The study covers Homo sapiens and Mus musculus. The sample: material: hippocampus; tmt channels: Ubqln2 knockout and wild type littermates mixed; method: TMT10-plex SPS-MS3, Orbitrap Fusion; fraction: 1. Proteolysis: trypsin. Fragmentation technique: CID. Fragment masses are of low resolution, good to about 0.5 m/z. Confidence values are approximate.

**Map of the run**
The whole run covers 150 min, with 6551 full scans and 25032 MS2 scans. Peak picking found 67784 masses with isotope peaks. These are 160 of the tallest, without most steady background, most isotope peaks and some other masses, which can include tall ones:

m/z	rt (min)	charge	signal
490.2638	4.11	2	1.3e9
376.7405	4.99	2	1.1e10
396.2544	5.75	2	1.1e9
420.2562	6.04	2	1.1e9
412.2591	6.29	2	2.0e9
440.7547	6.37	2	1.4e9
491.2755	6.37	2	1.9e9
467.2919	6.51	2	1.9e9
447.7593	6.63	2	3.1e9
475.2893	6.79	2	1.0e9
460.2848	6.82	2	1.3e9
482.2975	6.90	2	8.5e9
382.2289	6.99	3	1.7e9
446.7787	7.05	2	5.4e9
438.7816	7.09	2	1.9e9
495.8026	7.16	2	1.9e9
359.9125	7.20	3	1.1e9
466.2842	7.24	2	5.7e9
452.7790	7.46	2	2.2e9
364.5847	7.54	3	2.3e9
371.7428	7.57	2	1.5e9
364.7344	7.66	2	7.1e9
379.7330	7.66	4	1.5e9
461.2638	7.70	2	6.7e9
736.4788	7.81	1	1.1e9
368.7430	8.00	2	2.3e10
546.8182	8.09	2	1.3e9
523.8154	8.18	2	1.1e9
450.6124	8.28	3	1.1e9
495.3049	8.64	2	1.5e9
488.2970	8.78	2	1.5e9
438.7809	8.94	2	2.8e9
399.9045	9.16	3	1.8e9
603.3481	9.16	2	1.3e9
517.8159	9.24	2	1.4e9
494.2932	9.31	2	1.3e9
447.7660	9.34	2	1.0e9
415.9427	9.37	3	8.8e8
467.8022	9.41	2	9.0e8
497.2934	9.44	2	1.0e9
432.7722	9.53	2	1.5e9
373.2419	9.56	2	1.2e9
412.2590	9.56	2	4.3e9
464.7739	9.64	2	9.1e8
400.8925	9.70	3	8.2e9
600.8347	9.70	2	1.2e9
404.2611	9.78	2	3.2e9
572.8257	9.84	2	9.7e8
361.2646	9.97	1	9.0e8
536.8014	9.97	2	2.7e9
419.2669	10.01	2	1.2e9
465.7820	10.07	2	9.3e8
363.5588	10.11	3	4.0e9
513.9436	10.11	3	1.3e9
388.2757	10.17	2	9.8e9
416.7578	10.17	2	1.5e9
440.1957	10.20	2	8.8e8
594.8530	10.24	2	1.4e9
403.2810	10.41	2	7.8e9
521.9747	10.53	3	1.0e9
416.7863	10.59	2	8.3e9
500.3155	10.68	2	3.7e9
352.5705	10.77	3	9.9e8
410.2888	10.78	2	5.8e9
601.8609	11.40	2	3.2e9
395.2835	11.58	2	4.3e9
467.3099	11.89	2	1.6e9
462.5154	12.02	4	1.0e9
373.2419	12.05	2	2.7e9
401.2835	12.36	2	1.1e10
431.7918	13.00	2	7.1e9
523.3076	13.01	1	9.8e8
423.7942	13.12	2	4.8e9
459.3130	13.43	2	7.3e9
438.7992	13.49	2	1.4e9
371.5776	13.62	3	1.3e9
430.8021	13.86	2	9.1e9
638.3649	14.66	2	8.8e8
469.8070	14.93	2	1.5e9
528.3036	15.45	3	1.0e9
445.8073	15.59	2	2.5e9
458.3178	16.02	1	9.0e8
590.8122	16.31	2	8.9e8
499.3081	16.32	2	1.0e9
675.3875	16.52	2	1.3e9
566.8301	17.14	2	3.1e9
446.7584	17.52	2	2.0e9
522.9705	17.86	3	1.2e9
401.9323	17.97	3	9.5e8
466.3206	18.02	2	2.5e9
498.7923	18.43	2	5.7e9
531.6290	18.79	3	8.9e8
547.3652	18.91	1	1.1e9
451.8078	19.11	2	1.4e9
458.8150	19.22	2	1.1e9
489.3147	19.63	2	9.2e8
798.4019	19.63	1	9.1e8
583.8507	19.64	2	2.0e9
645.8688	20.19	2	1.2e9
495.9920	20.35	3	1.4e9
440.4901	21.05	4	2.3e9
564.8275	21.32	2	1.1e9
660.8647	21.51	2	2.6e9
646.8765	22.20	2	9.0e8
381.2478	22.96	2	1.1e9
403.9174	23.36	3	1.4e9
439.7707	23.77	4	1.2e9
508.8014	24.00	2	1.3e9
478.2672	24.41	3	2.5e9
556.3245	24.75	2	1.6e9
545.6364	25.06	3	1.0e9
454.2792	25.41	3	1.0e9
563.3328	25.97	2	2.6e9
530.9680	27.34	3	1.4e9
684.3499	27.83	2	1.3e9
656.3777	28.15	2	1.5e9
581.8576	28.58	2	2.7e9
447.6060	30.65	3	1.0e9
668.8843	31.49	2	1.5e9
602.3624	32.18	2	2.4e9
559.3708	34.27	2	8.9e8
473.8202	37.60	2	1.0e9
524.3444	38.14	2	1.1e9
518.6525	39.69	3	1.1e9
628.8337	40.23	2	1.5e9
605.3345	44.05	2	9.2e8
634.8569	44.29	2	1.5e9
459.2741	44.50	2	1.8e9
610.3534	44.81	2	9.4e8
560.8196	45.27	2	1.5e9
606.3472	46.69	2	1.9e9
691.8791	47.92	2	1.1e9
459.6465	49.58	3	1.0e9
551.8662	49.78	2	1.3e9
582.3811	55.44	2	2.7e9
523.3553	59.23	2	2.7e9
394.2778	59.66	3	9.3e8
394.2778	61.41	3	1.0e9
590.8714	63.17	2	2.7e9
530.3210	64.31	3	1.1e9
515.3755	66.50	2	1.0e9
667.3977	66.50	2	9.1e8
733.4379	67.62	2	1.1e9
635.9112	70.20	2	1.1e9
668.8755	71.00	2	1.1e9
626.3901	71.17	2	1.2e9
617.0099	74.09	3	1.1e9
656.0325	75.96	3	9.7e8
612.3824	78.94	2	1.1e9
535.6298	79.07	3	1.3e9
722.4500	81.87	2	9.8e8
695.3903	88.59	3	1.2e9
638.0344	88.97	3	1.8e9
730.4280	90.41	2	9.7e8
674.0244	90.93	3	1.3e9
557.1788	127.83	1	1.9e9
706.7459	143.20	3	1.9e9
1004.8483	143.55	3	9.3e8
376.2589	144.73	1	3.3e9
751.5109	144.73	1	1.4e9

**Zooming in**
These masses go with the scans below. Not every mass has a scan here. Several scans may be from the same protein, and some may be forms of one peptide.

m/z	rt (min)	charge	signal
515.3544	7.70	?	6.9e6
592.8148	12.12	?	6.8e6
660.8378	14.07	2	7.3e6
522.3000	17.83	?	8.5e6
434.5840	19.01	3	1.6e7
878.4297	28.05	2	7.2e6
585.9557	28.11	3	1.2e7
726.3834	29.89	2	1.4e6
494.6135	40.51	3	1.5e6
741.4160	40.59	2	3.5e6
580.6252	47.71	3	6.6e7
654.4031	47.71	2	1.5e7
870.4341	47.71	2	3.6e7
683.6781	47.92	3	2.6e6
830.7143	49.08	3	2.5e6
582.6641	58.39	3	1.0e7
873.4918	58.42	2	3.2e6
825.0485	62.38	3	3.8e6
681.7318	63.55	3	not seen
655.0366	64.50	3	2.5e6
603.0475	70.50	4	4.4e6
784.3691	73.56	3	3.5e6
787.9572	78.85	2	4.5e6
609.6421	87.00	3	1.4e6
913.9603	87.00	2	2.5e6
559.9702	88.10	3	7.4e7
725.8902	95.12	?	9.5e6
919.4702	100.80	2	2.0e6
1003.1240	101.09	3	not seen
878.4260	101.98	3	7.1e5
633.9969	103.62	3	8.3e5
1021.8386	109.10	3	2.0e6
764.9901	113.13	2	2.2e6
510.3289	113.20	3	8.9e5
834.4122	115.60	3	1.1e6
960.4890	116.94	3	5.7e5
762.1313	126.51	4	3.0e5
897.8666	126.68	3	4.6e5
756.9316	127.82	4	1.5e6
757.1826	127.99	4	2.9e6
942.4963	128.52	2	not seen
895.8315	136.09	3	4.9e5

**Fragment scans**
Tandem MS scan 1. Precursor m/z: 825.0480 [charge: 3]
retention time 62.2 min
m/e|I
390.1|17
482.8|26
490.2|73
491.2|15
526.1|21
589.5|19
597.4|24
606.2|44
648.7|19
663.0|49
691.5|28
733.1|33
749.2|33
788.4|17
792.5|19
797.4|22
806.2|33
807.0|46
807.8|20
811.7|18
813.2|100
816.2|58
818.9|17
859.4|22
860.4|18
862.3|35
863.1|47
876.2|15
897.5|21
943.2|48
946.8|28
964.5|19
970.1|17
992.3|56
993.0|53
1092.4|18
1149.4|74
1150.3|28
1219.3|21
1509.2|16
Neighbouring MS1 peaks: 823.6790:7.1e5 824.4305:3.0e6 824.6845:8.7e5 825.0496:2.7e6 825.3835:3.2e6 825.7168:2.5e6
Possible identities:
* (tmt)-C(cam)PPNEHSC(cam)LGTELC(cam)VPMSR (99%)
Protein: Prolow-density lipoprotein receptor-related protein 1 (Lrp1, Q91ZX7)
Ion assignments: 1149.4 is y10; 490.2 is y4; 992.3 is b15(2+); 663.0 is b9(2+) or y17(3+); 943.2 is b14(2+); 863.1 is b13(2+); 606.2 is b8(2+); 862.3 is y7; 749.2 is y6; 806.2 is b12(2+); 1150.3 is y10 13C; 691.5 is b10(2+); 482.8 is b6(2+); 797.4 is b12-H2O(2+); 526.1 is b7(2+); 964.5 is b6; 1092.4 is y9; 818.9 is p-H2O(3+); 390.1 is b1; 491.2 is y4 13C

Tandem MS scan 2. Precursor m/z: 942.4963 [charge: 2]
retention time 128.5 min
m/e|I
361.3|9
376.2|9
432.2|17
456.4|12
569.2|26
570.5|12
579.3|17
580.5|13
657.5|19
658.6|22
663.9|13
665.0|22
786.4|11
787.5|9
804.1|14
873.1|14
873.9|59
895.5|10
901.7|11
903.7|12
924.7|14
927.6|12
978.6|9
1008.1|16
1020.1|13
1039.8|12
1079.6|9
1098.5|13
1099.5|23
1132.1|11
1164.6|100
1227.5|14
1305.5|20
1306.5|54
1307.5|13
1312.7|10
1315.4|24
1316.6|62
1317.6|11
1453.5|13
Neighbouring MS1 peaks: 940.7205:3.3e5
Possible identities:
* (tmt)-MAFPC(cam)FDEPALK(tmt) (99%)
Protein: Endoplasmic reticulum aminopeptidase 1 (Erap1, Q9EQH2)
Ion assignments: 1306.5 is b9-H2O; 657.5 is y4; 579.3 is b3; 432.2 is b2; 1227.5 is b8; 1098.5 is b7; 1307.5 is b9-H2O 13C; 786.4 is y5; 376.2 is y1; 361.3 is b1

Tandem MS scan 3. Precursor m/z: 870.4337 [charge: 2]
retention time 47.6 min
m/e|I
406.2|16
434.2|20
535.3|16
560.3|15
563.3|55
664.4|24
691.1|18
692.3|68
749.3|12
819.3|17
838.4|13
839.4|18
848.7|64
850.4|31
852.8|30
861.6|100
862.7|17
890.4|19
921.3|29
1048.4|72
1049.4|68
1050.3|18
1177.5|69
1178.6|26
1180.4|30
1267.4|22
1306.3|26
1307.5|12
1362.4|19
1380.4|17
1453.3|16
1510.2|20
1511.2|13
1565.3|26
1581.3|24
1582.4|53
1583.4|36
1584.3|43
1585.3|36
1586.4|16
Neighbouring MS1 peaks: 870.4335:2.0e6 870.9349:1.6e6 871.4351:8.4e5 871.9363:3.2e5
Possible identities:
* (tmt)-GFEEGTAQMSLGQR (99%)
Protein: Peptidyl-prolyl cis-trans isomerase FKBP1B (Fkbp1b, Q9Z2I2)
Ion assignments: 861.6 is p-H2O(2+); 1048.4 is y10; 1177.5 is y11; 692.3 is b4; 563.3 is b3; 850.4 is b6; 1180.4 is b9; 921.3 is b7; 1306.3 is y12; 1178.6 is y11 13C; 664.4 is a4; 1267.4 is b10; 434.2 is b2; 1362.4 is b11-H2O; 890.4 is y8; 691.1 is y6; 819.3 is y7; 1380.4 is b11; 535.3 is a3; 406.2 is a2; 560.3 is y5; 749.3 is b5; 1307.5 is y12 13C

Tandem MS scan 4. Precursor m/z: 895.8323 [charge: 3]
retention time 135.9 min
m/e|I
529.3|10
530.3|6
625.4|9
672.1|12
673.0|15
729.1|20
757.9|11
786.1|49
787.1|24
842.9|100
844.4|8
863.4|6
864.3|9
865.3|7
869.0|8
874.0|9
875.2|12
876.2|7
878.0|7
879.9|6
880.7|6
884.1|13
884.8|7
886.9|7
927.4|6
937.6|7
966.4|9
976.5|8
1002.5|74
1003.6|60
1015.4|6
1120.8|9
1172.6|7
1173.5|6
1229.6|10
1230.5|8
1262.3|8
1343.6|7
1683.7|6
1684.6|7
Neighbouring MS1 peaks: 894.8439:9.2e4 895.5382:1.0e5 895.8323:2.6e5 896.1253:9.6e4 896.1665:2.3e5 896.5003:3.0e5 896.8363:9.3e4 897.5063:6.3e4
Possible identities:
* (tmt)-QPAVGSNSPLYLGGIPTSTGLSALR (60%)
Protein: Slit homolog 3 protein (Slit3, Q9WVB4), if the peptide is right
Ion assignments: 842.9 is b15(2+); 1002.5 is y10; 1003.6 is y10 13C; 786.1 is b14(2+); 729.1 is b12(2+); 672.1 is y14(2+); 757.9 is b13(2+); 1229.6 is y13; 625.4 is b4; 1120.8 is b21(2+); 1230.5 is y13 13C; 1172.6 is y12; 1343.6 is b11; 1684.6 is b15 13C; 1683.7 is b15; 1173.5 is y12 13C

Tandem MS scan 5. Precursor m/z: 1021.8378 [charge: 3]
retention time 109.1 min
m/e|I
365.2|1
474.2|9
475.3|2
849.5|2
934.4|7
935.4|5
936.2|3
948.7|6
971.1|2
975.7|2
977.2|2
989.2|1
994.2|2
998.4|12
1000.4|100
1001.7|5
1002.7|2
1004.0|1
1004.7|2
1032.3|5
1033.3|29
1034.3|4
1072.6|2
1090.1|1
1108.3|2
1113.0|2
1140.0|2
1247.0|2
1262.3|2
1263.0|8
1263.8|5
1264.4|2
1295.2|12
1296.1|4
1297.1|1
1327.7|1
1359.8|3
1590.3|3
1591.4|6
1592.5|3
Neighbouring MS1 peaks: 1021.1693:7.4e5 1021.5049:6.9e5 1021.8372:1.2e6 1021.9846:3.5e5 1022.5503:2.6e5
Possible identities:
* (tmt)-YMM(ox)IVDPAISSAGPAGSYRPYDEGLR at M+2 (30%)
* (tmt)-YM(ox)MIVDPAISSAGPAGSYRPYDEGLR at M+2 (30%)
The doubt is over which residue is modified.
Protein: Lysosomal alpha-glucosidase (Gaa, P70699), if the peptide is right
Ion assignments, assuming the first: 998.4 is b6; 474.2 is y4; 948.7 is y18(2+); 1032.3 is y20(2+); 849.5 is y7; 475.3 is y4 13C

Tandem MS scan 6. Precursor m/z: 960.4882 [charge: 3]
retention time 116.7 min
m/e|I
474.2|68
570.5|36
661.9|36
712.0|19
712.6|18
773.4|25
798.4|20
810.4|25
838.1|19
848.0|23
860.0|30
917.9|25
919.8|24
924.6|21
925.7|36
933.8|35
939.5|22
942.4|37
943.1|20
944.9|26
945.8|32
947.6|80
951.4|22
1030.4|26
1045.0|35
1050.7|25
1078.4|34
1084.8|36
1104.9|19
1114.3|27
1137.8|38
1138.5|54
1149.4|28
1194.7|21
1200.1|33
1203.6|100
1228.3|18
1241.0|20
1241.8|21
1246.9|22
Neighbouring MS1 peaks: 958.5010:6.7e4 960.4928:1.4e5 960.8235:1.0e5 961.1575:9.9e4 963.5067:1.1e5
Possible identities:
* (tmt)-ITTQSPLNQSSM(ox)NAMGSLSVLSPDR (45%)
* (tmt)-ITTQSPLNQSSMNAM(ox)GSLSVLSPDR (15%)
The doubt is over which residue is modified.
Protein: Stalled ribosome sensor GCN1 (Gcn1, E9PVA8), if the peptide is right
Ion assignments, assuming the first: 1203.6 is b21(2+); 474.2 is y4; 1084.8 is b8; 925.7 is b15(2+); 1045.0 is b18-H2O(2+); 860.0 is b14(2+); 1030.4 is y10; 944.9 is b16-H2O(2+); 773.4 is y7; 1194.7 is b9-H2O or b21-H2O(2+)

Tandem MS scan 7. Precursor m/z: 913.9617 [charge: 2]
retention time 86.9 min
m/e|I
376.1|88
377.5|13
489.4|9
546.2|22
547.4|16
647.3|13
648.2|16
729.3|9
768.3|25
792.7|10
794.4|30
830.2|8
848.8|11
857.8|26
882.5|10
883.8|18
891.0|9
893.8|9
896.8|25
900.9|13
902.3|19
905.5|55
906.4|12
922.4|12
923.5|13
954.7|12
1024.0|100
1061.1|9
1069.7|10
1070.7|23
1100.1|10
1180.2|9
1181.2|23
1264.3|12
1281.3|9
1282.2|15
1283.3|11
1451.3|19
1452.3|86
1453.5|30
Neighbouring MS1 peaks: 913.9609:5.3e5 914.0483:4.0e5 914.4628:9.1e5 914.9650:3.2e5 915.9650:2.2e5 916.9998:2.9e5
Possible identities:
* (ac)-AGAESDGQFQFTGIK(tmt) (99%)
Protein: ATP synthase F(0) complex subunit k, mitochondrial (Atp5mk, Q78IK2)
Ion assignments: 376.1 is y1; 794.4 is y5; 857.8 is y14(2+); 546.2 is y3; 647.3 is y4; 922.4 is y6; 1264.3 is b12-NH3; 489.4 is y2; 1281.3 is b12

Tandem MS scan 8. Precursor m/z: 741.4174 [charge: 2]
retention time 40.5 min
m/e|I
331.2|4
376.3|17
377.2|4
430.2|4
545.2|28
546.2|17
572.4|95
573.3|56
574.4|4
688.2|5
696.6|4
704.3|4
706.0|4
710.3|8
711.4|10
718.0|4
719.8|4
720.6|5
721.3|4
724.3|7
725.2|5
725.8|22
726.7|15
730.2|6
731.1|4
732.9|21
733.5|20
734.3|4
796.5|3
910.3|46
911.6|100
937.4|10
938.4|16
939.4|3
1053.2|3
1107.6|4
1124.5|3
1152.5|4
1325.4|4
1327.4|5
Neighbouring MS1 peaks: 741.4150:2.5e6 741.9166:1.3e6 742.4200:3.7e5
Possible identities:
* (tmt)-TVDSYDPVK(tmt) (90%)
Protein: Kelch-like protein 2 (Klhl2, Q8JZP3)
Ion assignments: 572.4 is y3; 910.3 is b6; 545.2 is b3; 376.3 is y1; 937.4 is y6; 377.2 is y1 13C; 331.2 is b1; 430.2 is b2

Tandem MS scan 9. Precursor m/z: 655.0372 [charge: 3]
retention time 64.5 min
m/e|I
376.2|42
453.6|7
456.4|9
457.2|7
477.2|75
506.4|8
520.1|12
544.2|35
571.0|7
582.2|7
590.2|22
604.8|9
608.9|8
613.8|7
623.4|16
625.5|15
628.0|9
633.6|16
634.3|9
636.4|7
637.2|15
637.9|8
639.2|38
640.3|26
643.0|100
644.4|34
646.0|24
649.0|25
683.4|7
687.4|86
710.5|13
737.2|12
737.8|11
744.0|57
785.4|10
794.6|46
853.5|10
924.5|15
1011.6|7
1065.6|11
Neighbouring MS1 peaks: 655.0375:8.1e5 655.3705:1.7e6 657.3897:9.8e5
Possible identities:
* (tmt)-NLSPPSVSSQM(ox)ITK(tmt) (99%)
Protein: RING finger protein 214 (Rnf214, Q8BFU3)
Ion assignments: 687.4 is b11(2+); 477.2 is y2; 744.0 is b12(2+); 794.6 is b13(2+); 376.2 is y1; 544.2 is b3; 649.0 is p-H2O(3+); 590.2 is y3; 623.4 is b4-H2O; 924.5 is b7; 710.5 is y11(2+); 737.2 is y4; 520.1 is y7(2+); 785.4 is b13-H2O(2+); 506.4 is b8(2+); 453.6 is b7-H2O(2+); 1011.6 is b8

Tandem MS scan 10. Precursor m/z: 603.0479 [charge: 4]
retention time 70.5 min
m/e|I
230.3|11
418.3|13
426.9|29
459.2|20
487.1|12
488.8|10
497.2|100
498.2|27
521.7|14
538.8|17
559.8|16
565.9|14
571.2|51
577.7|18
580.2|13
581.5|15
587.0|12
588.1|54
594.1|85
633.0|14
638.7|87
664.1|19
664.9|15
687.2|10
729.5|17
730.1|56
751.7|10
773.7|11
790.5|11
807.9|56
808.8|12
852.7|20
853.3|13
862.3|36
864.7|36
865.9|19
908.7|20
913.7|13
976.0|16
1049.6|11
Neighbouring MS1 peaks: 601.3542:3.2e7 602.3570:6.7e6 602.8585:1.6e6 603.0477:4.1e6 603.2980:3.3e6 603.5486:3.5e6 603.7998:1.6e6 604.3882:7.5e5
Possible identities:
* (tmt)-GPLPSNGVMHVDEC(cam)VEFHR (99%)
Protein: Cytoplasmic FMR1-interacting protein 1 (Cyfip1, Q7TMB8)
Ion assignments: 497.2 is b3; 594.1 is b4; 807.9 is y13(2+); 730.1 is y11(2+); 588.1 is y4; 864.7 is y14(2+); 862.3 is b14(2+); 498.2 is b3 13C; 459.2 is y3; 908.7 is y15(2+); 664.1 is y10(2+); 538.8 is y13(3+); 976.0 is b16(2+) or y7; 487.1 is y11(3+); 1049.6 is b17(2+); 687.2 is y5; 488.8 is y7(2+)

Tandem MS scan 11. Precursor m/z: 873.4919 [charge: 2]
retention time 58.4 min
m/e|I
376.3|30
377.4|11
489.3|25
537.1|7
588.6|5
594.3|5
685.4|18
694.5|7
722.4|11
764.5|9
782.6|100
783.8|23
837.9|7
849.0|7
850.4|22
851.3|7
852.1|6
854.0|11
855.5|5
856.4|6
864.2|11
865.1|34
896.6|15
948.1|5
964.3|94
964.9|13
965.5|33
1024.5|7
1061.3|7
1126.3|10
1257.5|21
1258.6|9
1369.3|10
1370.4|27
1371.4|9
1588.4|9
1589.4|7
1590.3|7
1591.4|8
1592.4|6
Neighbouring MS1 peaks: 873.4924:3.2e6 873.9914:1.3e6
Possible identities:
* (tmt)-FC(cam)GQQNPPVIK(tmt) (99%)
Protein: Neuropilin and tolloid-like protein 1 (Neto1, Q8R4I7)
Ion assignments: 782.6 is y5; 964.3 is b6; 376.3 is y1; 489.3 is y2; 850.4 is b5; 1257.5 is b9; 685.4 is y4; 896.6 is y6; 722.4 is b4; 864.2 is p-H2O(2+); 1258.6 is b9 13C; 764.5 is y5-H2O; 537.1 is b2; 694.5 is a4; 851.3 is b5 13C; 1024.5 is y7; 1061.3 is b7; 594.3 is b3; 588.6 is y3

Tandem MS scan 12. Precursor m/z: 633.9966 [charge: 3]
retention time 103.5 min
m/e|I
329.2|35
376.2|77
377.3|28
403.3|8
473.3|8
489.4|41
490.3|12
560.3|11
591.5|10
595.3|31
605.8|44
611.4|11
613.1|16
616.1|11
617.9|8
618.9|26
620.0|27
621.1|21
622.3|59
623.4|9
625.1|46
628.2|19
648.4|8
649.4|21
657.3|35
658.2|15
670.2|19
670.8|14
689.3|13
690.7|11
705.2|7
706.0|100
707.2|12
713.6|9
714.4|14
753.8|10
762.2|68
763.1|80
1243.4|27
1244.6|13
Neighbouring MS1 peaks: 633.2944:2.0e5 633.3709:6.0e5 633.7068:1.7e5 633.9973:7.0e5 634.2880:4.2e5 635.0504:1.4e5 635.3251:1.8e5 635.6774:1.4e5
Relative to scan 2, the neutral mass is about 15.99 Da heavier. Shared peaks include scan 2's y1 and y4. Moved by the same mass: scan 2's b3 to 595.3, b8 to 1243.4.
Possible identities:
* (tmt)-M(ox)AFPC(cam)FDEPALK(tmt) (99%)
Protein: Endoplasmic reticulum aminopeptidase 1 (Erap1, Q9EQH2)
Ion assignments: 706.0 is b10(2+); 763.1 is b11(2+); 376.2 is y1; 762.2 is y11(2+); 622.3 is b8(2+); 489.4 is y2; 657.3 is y4; 329.2 is y4(2+); 595.3 is b3; 1243.4 is b8; 628.2 is p-H2O(3+); 658.2 is y4 13C; 670.8 is b9(2+); 490.3 is y2 13C; 560.3 is y3

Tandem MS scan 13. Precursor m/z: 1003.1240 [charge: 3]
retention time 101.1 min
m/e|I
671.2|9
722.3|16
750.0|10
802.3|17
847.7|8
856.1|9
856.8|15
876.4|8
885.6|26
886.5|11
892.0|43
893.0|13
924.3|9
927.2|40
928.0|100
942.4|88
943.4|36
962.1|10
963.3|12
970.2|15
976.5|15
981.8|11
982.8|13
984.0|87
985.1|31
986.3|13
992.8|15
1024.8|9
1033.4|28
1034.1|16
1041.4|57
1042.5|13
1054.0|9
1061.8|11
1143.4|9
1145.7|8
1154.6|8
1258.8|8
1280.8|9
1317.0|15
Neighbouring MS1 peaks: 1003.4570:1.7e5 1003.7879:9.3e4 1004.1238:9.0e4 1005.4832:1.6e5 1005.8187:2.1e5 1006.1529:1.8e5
Possible identities:
* (tmt)-VDNLMC(cam)DGC(cam)C(cam)QEAAIVGYC(cam)DAK(tmt) (90%)
Protein: Profilin-2 (Pfn2, Q9JJV2)
Ion assignments: 942.4 is y6; 984.0 is b15(2+); 1041.4 is y7; 892.0 is b13(2+); 927.2 is b14(2+); 943.4 is y6 13C; 1033.4 is b16(2+); 802.3 is b5; 722.3 is y4; 1317.0 is b21(2+); 1042.5 is y7 13C; 1061.8 is b17(2+); 671.2 is b4; 1143.4 is b18(2+); 1154.6 is y8

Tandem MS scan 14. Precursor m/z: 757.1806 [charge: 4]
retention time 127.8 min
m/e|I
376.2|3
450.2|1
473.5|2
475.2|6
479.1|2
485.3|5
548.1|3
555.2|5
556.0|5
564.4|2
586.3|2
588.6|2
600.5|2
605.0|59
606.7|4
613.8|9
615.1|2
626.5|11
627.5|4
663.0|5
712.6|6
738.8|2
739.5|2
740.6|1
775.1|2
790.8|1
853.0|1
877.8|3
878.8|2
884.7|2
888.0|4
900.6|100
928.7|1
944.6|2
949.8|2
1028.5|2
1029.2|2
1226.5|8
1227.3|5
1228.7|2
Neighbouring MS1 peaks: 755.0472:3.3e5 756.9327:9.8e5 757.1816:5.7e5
Possible identities:
* (tmt)-GAAAAAAGQAGTVPPGAPGAPPLPGMAIVK(tmt) at M+1 (45%)
Protein: Transcription intermediary factor 1-beta (Trim28, Q62318), if the peptide is right
Ion assignments: 605.0 is b13-H2O(2+); 626.5 is y10(2+); 613.8 is b13(2+); 1226.5 is b13; 475.2 is y2; 1227.3 is b13 13C; 376.2 is y1; 944.6 is y7; 1028.5 is y20(2+); 588.6 is y3

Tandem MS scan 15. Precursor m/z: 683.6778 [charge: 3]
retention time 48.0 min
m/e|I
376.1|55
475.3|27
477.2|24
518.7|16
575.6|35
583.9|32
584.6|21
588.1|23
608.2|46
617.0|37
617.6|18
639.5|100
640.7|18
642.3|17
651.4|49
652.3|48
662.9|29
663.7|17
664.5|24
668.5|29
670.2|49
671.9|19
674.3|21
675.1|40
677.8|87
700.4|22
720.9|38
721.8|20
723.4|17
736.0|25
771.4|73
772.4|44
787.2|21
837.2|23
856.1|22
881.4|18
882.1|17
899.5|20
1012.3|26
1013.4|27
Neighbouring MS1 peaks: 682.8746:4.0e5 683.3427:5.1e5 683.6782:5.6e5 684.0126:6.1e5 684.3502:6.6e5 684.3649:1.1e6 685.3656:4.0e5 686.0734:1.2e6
Possible identities:
* (tmt)-NNYPYMHQYMTK(tmt) at M+1 (99%)
Protein: Glutamate receptor ionotropic, NMDA 2A (Grin2a, P35436)
Ion assignments: 639.5 is b8(2+); 771.4 is y4; 376.1 is y1; 608.2 is y3; 772.4 is y4 13C; 720.9 is b9(2+); 575.6 is b7(2+); 1012.3 is b6; 477.2 is y2; 837.2 is b11(2+); 881.4 is b5 or y5-H2O; 518.7 is y6(2+)

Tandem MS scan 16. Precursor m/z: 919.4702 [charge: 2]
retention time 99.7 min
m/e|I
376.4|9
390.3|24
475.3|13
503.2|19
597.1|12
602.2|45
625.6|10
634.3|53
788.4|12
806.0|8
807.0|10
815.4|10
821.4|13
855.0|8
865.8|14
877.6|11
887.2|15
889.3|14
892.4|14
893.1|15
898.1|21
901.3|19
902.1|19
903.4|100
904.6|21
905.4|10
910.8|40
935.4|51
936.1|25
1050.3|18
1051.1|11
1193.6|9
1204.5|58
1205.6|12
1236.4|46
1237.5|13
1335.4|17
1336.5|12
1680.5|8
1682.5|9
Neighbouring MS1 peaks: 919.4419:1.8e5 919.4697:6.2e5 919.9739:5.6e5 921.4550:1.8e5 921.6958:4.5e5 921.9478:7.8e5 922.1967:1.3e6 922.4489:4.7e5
Possible identities:
* (tmt)-C(cam)IVWDWDSNGK(tmt) (99%)
Protein: Copine-4 (Cpne4, Q8BLR2)
Ion assignments: 903.4 is b5; 1204.5 is b7; 634.3 is y4; 935.4 is y6; 1236.4 is y8; 602.2 is b3; 910.8 is p-H2O(2+); 904.6 is b5 13C; 503.2 is b2; 1050.3 is y7; 475.3 is a2; 1237.5 is y8 13C; 788.4 is b4; 1205.6 is b7 13C

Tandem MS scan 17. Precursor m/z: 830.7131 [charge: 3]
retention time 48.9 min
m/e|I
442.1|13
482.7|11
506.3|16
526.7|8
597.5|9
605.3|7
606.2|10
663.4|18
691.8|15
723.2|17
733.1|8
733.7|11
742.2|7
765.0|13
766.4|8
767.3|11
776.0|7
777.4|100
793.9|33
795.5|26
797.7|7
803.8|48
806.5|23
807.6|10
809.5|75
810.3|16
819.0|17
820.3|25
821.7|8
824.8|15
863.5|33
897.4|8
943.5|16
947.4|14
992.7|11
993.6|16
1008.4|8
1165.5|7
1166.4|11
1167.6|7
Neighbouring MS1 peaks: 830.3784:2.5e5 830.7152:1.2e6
Possible identities:
* (tmt)-C(cam)PPNEHSC(cam)LGTELC(cam)VPM(ox)SR at M+1 (55%)
* (tmt)-C(cam)PPN(deam)EHSC(cam)LGTELC(cam)VPM(ox)SR (15%)
The extra dalton could be deamidation or an isotope peak.
Protein: Prolow-density lipoprotein receptor-related protein 1 (Lrp1, Q91ZX7), if the peptide is right
Ion assignments, assuming the first: 809.5 is b5-H2O; 806.5 is b12(2+); 810.3 is b5-H2O 13C; 506.3 is y4; 691.8 is b10(2+); 947.4 is b6-NH3; 992.7 is b15(2+); 482.7 is b6(2+); 606.2 is b8(2+); 733.1 is b11-H2O(2+); 526.7 is b7(2+); 742.2 is b11(2+); 605.3 is y5; 1165.5 is y10

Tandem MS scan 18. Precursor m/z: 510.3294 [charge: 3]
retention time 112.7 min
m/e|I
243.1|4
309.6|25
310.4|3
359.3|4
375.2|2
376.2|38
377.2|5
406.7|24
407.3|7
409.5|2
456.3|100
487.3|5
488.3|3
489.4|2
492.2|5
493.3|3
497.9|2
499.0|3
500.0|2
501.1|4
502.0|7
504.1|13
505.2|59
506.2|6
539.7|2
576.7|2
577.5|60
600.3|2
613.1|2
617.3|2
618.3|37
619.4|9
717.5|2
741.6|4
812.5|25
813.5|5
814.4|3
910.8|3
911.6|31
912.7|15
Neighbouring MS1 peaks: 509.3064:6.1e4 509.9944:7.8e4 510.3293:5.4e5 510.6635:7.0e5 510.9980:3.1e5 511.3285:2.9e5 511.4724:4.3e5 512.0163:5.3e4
Possible identities:
* (tmt)-LLVADAVIEK(tmt) (98%)
Protein: Tryptophan--tRNA ligase, mitochondrial (Wars2, Q9CYK1)
Ion assignments: 456.3 is b2 or b7(2+); 577.5 is b9(2+); 505.2 is y2; 376.2 is y1; 618.3 is y3; 911.6 is b7; 812.5 is b6; 309.6 is y3(2+); 406.7 is b6(2+); 912.7 is b7 13C; 619.4 is y3 13C; 506.2 is y2 13C; 487.3 is y2-H2O; 377.2 is y1 13C; 813.5 is b6 13C; 600.3 is y3-H2O; 717.5 is y4

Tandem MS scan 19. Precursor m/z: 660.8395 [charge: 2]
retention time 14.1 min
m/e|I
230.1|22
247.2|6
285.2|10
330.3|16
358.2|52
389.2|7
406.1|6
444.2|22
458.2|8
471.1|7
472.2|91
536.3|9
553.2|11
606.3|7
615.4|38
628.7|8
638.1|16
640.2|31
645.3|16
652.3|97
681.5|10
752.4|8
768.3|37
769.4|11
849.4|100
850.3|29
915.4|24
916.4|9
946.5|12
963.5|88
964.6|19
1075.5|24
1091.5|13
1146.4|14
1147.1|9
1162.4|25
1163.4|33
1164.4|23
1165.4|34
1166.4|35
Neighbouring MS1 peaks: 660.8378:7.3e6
Possible identities:
* (tmt)-QNPAQFC(cam)AR (99%)
Protein: Reticulophagy regulator 2 (Retreg2, Q6NS82)
Ion assignments: 849.4 is y7; 472.2 is b2; 963.5 is y8; 358.2 is b1; 768.3 is b5; 640.2 is b4; 850.3 is y7 13C; 1075.5 is b7; 915.4 is b6; 444.2 is a2; 964.6 is y8 13C; 330.3 is a1; 1146.4 is b8; 769.4 is b5 13C; 553.2 is y4; 536.3 is y4-NH3; 916.4 is b6 13C; 752.4 is y6; 389.2 is y3-NH3; 406.1 is y3

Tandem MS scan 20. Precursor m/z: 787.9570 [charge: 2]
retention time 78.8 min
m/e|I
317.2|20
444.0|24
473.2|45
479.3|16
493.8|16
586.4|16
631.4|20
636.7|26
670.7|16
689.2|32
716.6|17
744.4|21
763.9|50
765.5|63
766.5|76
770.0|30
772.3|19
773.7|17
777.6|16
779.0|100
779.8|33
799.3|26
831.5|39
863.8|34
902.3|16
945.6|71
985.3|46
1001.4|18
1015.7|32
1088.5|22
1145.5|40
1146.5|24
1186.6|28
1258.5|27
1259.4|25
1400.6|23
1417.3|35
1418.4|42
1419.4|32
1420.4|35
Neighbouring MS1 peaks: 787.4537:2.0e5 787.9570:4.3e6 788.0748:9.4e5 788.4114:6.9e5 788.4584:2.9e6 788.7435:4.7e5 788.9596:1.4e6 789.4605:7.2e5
Possible identities: none found

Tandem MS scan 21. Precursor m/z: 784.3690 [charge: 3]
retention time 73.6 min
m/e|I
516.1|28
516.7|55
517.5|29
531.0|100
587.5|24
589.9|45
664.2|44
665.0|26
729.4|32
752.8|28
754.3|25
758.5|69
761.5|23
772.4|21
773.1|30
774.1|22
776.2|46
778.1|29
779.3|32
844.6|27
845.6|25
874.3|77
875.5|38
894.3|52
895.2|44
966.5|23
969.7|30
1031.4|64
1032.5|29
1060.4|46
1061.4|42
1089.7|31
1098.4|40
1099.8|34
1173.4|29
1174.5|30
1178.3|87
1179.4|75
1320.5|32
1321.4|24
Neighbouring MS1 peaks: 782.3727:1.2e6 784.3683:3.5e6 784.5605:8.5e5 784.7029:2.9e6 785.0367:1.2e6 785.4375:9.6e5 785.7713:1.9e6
Possible identities:
* (tmt)-TSVNENWLFHDDC(cam)TVER (99%)
Protein: Reelin (Reln, Q60841)
Ion assignments: 1178.3 is y9; 874.3 is b6; 1179.4 is y9 13C; 1031.4 is y8; 516.7 is y8(2+); 894.3 is y7; 1060.4 is b7; 589.9 is y9(2+); 664.2 is y5; 875.5 is b6 13C; 729.4 is b10(2+); 1320.5 is b9; 779.3 is y6; 1173.4 is b8; 1032.5 is y8 13C; 844.6 is b12(2+); 1321.4 is b9 13C; 587.5 is b8(2+)

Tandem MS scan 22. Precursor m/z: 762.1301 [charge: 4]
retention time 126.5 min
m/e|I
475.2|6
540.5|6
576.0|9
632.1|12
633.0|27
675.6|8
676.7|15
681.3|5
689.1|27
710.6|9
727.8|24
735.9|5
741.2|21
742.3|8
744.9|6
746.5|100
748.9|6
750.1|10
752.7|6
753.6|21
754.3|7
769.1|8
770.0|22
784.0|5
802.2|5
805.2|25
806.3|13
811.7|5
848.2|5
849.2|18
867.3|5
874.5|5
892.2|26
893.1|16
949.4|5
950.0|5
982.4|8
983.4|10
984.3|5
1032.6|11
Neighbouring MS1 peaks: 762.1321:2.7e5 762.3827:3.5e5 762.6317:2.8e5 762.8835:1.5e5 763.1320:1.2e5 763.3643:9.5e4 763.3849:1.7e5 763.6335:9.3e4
Possible identities:
* (tmt)-YMMIVDPAISSAGPAGSYRPYDEGLR (90%)
Protein: Lysosomal alpha-glucosidase (Gaa, P70699)
Ion assignments: 892.2 is y17(2+); 805.2 is y15(2+); 741.2 is y13(2+); 849.2 is y7; 1032.6 is y20(2+); 982.4 is b6

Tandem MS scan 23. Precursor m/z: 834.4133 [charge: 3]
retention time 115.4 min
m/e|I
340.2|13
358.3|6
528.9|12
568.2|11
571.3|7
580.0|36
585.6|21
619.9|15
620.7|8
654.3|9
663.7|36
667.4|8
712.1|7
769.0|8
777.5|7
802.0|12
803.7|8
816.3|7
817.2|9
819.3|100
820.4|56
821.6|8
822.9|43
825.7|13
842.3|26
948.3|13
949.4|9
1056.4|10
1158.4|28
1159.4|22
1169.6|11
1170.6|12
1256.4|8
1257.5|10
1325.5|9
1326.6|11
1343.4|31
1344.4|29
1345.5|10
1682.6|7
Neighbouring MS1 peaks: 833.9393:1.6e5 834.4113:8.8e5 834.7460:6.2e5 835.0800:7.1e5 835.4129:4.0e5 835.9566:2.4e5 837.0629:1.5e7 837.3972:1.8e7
Possible identities:
* (tmt)-QPLPDEFLSSPLEPGAC(cam)N(deam)GSR (80%)
Protein: Ubiquitin carboxyl-terminal hydrolase 4 (Usp4, P35123), if the peptide is right
Ion assignments: 819.3 is y8; 820.4 is y8 13C; 663.7 is b10-H2O(2+); 580.0 is y11(2+); 1343.4 is b10; 1344.4 is b10 13C; 1158.4 is y11; 842.3 is b13(2+); 1159.4 is y11 13C; 948.3 is y9; 528.9 is b7(2+); 1169.6 is b8; 568.2 is b3; 1326.6 is b10-NH3; 1056.4 is b7; 949.4 is y9 13C; 1325.5 is b10-H2O; 1256.4 is b9; 777.5 is b12(2+); 712.1 is b11-H2O(2+); 1682.6 is b13; 358.3 is b1

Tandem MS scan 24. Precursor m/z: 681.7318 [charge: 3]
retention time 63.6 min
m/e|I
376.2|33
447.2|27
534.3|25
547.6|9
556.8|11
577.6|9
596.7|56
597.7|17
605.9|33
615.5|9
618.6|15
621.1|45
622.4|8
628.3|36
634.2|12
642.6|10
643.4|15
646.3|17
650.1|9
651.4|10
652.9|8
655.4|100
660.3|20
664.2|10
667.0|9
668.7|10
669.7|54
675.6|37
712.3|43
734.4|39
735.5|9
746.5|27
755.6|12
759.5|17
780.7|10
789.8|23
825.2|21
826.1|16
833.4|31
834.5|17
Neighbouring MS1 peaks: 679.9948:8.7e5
Possible identities:
* (tmt)-ILTSDQHSVVISSAK(tmt) (98%)
Protein: Diacylglycerol kinase delta (Dgkd, E9PUQ8)
Ion assignments: 655.4 is b10(2+); 621.1 is y4; 712.3 is b11(2+); 734.4 is y5; 675.6 is p-H2O(3+); 376.2 is y1; 605.9 is b9(2+); 833.4 is y6; 447.2 is y2; 534.3 is y3; 759.5 is b5; 755.6 is b12(2+); 735.5 is y5 13C

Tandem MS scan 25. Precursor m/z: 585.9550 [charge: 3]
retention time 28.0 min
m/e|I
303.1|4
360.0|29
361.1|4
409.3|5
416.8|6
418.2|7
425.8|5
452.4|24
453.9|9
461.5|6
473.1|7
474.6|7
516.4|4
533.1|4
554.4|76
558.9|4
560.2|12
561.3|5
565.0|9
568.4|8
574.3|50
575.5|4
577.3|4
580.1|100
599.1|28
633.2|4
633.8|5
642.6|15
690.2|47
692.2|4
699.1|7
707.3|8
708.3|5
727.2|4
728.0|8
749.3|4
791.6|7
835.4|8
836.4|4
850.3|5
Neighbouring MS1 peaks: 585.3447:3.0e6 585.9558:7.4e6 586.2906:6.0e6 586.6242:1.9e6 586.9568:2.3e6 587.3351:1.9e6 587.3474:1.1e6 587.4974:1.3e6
Against scan 3, the neutral mass is about 15.99 Da heavier. Shared peaks include that scan's b4, b5, b6 and y5. Moved by the same mass: scan 3's y6 to 707.3, y7 to 835.4.
Possible identities:
* (tmt)-GFEEGTAQM(ox)SLGQR (99%)
Protein: Peptidyl-prolyl cis-trans isomerase FKBP1B (Fkbp1b, Q9Z2I2)
Ion assignments: 580.1 is p-H2O(3+); 690.2 is y6-NH3 or b11-H2O(2+); 360.0 is y3; 599.1 is b9(2+); 452.4 is b7-H2O(2+); 642.6 is b10(2+); 560.2 is y5; 453.9 is y8(2+); 835.4 is y7; 707.3 is y6; 473.1 is y4; 418.2 is y7(2+); 850.3 is b6; 561.3 is y5 13C; 303.1 is y2; 692.2 is b4; 749.3 is b5; 361.1 is y3 13C; 836.4 is y7 13C

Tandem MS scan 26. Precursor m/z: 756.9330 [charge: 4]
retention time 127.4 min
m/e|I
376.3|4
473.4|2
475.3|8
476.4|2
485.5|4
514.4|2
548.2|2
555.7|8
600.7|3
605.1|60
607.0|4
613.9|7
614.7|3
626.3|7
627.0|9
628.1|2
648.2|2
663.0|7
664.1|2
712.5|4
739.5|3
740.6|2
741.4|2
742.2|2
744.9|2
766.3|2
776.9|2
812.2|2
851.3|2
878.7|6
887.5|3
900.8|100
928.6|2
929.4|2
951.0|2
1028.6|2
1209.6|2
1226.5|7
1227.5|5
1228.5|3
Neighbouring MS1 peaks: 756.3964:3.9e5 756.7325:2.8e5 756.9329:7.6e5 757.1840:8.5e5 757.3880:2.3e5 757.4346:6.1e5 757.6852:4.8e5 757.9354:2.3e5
Possible identities:
* (tmt)-GAAAAAAGQAGTVPPGAPGAPPLPGMAIVK(tmt) (60%)
Protein: Transcription intermediary factor 1-beta (Trim28, Q62318), if the peptide is right
Ion assignments: 475.3 is y2; 1226.5 is b13; 1227.5 is b13 13C; 376.3 is y1; 887.5 is b20(2+); 1028.6 is y20(2+); 476.4 is y2 13C

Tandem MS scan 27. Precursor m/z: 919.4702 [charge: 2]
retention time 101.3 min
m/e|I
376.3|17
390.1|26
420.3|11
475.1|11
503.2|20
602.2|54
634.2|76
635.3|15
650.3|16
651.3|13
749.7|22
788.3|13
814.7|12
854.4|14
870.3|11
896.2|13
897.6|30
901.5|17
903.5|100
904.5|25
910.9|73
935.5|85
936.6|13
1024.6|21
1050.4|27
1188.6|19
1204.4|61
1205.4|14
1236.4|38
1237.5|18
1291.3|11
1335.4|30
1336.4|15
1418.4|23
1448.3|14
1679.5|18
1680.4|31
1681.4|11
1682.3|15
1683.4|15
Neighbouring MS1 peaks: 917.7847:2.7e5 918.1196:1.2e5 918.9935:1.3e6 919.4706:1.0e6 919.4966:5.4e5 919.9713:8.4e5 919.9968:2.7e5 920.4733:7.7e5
The same precursor as scan 16, but 2 min later. Recurring here: scan 16's b3, b4, b5, b7, y4, y6, y7 and y8.
Possible identities:
* (tmt)-C(cam)IVWDWDSNGK(tmt) (99%)
Protein: Copine-4 (Cpne4, Q8BLR2)
Ion assignments: 903.5 is b5; 935.5 is y6; 634.2 is y4; 1204.4 is b7; 602.2 is b3; 1236.4 is y8; 1335.4 is y9; 1050.4 is y7; 390.1 is b1; 904.5 is b5 13C; 503.2 is b2; 1237.5 is y8 13C; 376.3 is y1; 1336.4 is y9 13C; 635.3 is y4 13C; 1205.4 is b7 13C; 936.6 is y6 13C; 788.3 is b4; 475.1 is a2; 1291.3 is b8

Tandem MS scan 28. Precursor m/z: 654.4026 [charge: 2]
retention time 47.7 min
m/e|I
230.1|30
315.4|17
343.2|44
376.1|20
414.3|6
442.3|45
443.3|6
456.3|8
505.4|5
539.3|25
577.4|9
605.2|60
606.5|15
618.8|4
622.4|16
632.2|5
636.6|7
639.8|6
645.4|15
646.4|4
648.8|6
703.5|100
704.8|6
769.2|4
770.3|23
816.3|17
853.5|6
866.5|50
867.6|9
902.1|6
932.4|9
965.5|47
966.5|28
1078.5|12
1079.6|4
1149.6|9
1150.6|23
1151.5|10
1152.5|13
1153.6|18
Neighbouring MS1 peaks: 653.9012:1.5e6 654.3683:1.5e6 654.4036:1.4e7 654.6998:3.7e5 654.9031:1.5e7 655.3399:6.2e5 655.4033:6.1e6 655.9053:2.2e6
Possible identities:
* (tmt)-IVYPTEK(tmt) (99%)
Protein: LIM and SH3 domain protein 1 (Lasp1, Q61792)
Ion assignments: 703.5 is y4; 605.2 is b3; 866.5 is y5; 965.5 is y6; 442.3 is b2; 343.2 is b1; 966.5 is y6 13C; 376.1 is y1; 315.4 is a1; 645.4 is p-H2O(2+); 932.4 is b6; 867.6 is y5 13C; 577.4 is a3; 443.3 is b2 13C; 414.3 is a2; 505.4 is y2

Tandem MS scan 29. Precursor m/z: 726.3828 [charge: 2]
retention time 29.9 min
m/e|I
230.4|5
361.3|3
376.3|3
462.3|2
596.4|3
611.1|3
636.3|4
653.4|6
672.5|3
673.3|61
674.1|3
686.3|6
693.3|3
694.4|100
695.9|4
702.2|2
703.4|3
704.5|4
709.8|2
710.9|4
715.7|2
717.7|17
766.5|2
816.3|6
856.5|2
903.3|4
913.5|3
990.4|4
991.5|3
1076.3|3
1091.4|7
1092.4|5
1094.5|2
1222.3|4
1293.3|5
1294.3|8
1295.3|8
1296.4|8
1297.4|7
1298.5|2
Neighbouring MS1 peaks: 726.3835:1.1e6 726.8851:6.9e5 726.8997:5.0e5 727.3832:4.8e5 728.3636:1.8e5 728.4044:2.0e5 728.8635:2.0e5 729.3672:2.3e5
Possible identities:
* (tmt)-MTSSYGGYK(tmt) (99%)
Protein: LIM and SH3 domain protein 1 (Lasp1, Q61792)
Ion assignments: 1091.4 is y8; 653.4 is y4; 816.3 is y5; 1092.4 is y8 13C; 903.3 is y6; 990.4 is y7; 361.3 is b1; 376.3 is y1; 596.4 is y3; 913.5 is b7; 1076.3 is b8; 991.5 is y7 13C; 462.3 is b2; 856.5 is b6

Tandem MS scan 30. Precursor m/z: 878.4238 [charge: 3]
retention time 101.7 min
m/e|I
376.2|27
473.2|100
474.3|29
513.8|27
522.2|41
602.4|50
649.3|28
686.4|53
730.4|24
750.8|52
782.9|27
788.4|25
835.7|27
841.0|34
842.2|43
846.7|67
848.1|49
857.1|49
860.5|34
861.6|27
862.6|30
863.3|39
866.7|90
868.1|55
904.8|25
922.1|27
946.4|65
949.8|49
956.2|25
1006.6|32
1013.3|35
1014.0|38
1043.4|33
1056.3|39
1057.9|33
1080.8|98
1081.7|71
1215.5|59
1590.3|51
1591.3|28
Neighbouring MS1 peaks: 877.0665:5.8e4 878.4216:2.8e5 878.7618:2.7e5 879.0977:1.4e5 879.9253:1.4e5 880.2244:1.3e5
Possible identities:
* (tmt)-IM(ox)GFDFC(cam)VSSSNPSEQEPK(tmt) (90%)
Protein: SCY1-like protein 2 (Scyl2, Q8CFE4)
Ion assignments: 473.2 is y2; 1080.8 is b17(2+); 946.4 is y6; 1215.5 is b8; 686.4 is b10-H2O(2+); 602.4 is y3; 522.2 is y7(2+); 1043.4 is y7; 474.3 is y2 13C; 835.7 is b13-H2O(2+) or b13-NH3(2+); 376.2 is y1; 956.2 is b6; 730.4 is y4

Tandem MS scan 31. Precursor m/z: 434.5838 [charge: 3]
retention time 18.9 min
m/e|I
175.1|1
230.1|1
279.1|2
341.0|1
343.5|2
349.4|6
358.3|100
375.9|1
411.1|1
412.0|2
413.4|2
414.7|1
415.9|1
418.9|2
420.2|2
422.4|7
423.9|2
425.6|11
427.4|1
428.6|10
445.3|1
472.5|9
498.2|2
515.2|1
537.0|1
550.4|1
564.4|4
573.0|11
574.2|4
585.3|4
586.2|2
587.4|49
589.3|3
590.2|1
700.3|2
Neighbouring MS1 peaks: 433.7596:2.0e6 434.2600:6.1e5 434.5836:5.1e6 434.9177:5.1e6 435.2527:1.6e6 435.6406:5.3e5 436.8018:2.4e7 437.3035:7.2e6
Possible identities:
* (tmt)-EIDLSRPSR (60%)
* (tmt)-ELDLSRPSR (35%)
The sequence fits with Ile and with Leu.
Protein: Glutamate receptor ionotropic, NMDA 2A (Grin2a, P35436)
Ion assignments, assuming the first: 358.3 is y6(2+); 587.4 is b3; 428.6 is p-H2O(3+); 349.4 is y6-H2O(2+); 564.4 is b8(2+); 585.3 is y5-NH3; 586.2 is y5-NH3 13C

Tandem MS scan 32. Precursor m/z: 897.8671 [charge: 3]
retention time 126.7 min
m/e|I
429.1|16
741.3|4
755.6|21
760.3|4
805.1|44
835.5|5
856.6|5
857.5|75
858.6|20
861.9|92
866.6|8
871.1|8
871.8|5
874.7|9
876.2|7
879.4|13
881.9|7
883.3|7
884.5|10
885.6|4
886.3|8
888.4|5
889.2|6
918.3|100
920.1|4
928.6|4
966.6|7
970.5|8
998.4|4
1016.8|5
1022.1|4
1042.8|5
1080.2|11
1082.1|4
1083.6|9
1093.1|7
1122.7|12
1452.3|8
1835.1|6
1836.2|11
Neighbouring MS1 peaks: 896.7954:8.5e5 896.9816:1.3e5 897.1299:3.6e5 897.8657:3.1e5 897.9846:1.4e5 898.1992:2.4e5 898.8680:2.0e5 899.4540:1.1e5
Possible identities:
* (tmt)-SLRPEVEQNNLVLIPPSLSK(tmt) (90%)
Protein: Insulin-like growth factor 1 receptor (Igf1r, Q60751)
Ion assignments: 918.3 is b14(2+); 861.9 is b13(2+); 857.5 is y6; 805.1 is b12(2+); 755.6 is b11(2+); 858.6 is y6 13C; 429.1 is y6(2+); 1122.7 is y18-H2O(2+); 1083.6 is y8; 970.5 is y7; 881.9 is y14-H2O(2+); 966.6 is b15(2+); 1835.1 is b14; 760.3 is y5

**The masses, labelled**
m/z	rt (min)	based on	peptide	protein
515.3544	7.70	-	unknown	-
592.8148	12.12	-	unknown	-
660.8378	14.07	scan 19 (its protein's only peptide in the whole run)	(tmt)-QNPAQFC(cam)AR	Retreg2 (rests on one peptide)
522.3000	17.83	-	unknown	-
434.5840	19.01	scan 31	(tmt)-EIDLSRPSR (I or L uncertain)	Grin2a
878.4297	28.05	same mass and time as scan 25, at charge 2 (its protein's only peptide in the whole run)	(tmt)-GFEEGTAQM(ox)SLGQR	Fkbp1b (rests on one peptide)
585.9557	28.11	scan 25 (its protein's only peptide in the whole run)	(tmt)-GFEEGTAQM(ox)SLGQR	Fkbp1b (rests on one peptide)
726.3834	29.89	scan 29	(tmt)-MTSSYGGYK(tmt)	Lasp1
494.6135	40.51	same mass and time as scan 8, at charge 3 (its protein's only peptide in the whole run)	(tmt)-TVDSYDPVK(tmt)	Klhl2 (rests on one peptide)
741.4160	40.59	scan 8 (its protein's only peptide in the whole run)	(tmt)-TVDSYDPVK(tmt)	Klhl2 (rests on one peptide)
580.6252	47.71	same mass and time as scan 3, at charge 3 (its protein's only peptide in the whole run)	(tmt)-GFEEGTAQMSLGQR	Fkbp1b (rests on one peptide)
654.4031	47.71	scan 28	(tmt)-IVYPTEK(tmt)	Lasp1
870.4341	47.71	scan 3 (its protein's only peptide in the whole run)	(tmt)-GFEEGTAQMSLGQR	Fkbp1b (rests on one peptide)
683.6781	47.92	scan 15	(tmt)-NNYPYMHQYMTK(tmt) at M+1	Grin2a
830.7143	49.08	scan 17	(tmt)-C(cam)PPNEHSC(cam)LGTELC(cam)VPM(ox)SR at M+1 (uncertain)	Lrp1, if the peptide is right
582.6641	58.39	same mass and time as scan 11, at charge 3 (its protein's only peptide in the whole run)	(tmt)-FC(cam)GQQNPPVIK(tmt)	Neto1 (rests on one peptide)
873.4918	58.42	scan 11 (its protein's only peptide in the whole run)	(tmt)-FC(cam)GQQNPPVIK(tmt)	Neto1 (rests on one peptide)
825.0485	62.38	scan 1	(tmt)-C(cam)PPNEHSC(cam)LGTELC(cam)VPMSR	Lrp1
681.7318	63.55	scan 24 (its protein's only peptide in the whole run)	(tmt)-ILTSDQHSVVISSAK(tmt)	Dgkd (rests on one peptide)
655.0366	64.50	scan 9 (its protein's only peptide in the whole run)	(tmt)-NLSPPSVSSQM(ox)ITK(tmt)	Rnf214 (rests on one peptide)
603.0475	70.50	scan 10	(tmt)-GPLPSNGVMHVDEC(cam)VEFHR	Cyfip1
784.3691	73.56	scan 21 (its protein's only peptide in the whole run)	(tmt)-TSVNENWLFHDDC(cam)TVER	Reln (rests on one peptide)
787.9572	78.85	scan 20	unknown	-
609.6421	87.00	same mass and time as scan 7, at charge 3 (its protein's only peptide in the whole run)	(ac)-AGAESDGQFQFTGIK(tmt)	Atp5mk (rests on one peptide)
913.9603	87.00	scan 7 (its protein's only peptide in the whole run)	(ac)-AGAESDGQFQFTGIK(tmt)	Atp5mk (rests on one peptide)
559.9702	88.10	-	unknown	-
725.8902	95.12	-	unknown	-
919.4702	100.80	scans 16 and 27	(tmt)-C(cam)IVWDWDSNGK(tmt)	Cpne4
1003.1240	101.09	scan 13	(tmt)-VDNLMC(cam)DGC(cam)C(cam)QEAAIVGYC(cam)DAK(tmt)	Pfn2
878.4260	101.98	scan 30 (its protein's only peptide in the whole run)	(tmt)-IM(ox)GFDFC(cam)VSSSNPSEQEPK(tmt)	Scyl2 (rests on one peptide)
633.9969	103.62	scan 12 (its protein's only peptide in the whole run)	(tmt)-M(ox)AFPC(cam)FDEPALK(tmt)	Erap1 (rests on one peptide)
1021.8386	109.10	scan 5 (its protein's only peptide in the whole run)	(tmt)-YMM(ox)IVDPAISSAGPAGSYRPYDEGLR at M+2 (only a guess)	Gaa, if the peptide is right (rests on one peptide)
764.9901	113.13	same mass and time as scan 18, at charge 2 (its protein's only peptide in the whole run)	(tmt)-LLVADAVIEK(tmt)	Wars2 (rests on one peptide)
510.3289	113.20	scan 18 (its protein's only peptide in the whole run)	(tmt)-LLVADAVIEK(tmt)	Wars2 (rests on one peptide)
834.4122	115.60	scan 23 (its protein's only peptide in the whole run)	(tmt)-QPLPDEFLSSPLEPGAC(cam)N(deam)GSR (uncertain)	Usp4, if the peptide is right (rests on one peptide)
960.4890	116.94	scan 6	(tmt)-ITTQSPLNQSSM(ox)NAMGSLSVLSPDR (only a guess)	Gcn1, if the peptide is right
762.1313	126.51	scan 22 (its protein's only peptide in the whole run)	(tmt)-YMMIVDPAISSAGPAGSYRPYDEGLR	Gaa (rests on one peptide)
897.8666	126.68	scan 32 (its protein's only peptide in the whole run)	(tmt)-SLRPEVEQNNLVLIPPSLSK(tmt)	Igf1r (rests on one peptide)
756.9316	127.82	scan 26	(tmt)-GAAAAAAGQAGTVPPGAPGAPPLPGMAIVK(tmt) (uncertain)	Trim28, if the peptide is right
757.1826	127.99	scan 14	(tmt)-GAAAAAAGQAGTVPPGAPGAPPLPGMAIVK(tmt) at M+1 (only a guess)	Trim28, if the peptide is right
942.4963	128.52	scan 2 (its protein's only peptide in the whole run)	(tmt)-MAFPC(cam)FDEPALK(tmt)	Erap1 (rests on one peptide)
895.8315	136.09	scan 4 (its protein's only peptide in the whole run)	(tmt)-QPAVGSNSPLYLGGIPTSTGLSALR (uncertain)	Slit3, if the peptide is right (rests on one peptide)

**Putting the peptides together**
- Scans 15 and 31: 2 peptides of Glutamate receptor ionotropic, NMDA 2A (Grin2a, P35436). These scans cover residues 696-707 and 1301-1309 of its 1464 residues.
- Scans 28 and 29: 2 peptides of LIM and SH3 domain protein 1 (Lasp1, Q61792). These scans cover residues 11-17 and 181-189 of its 263 residues.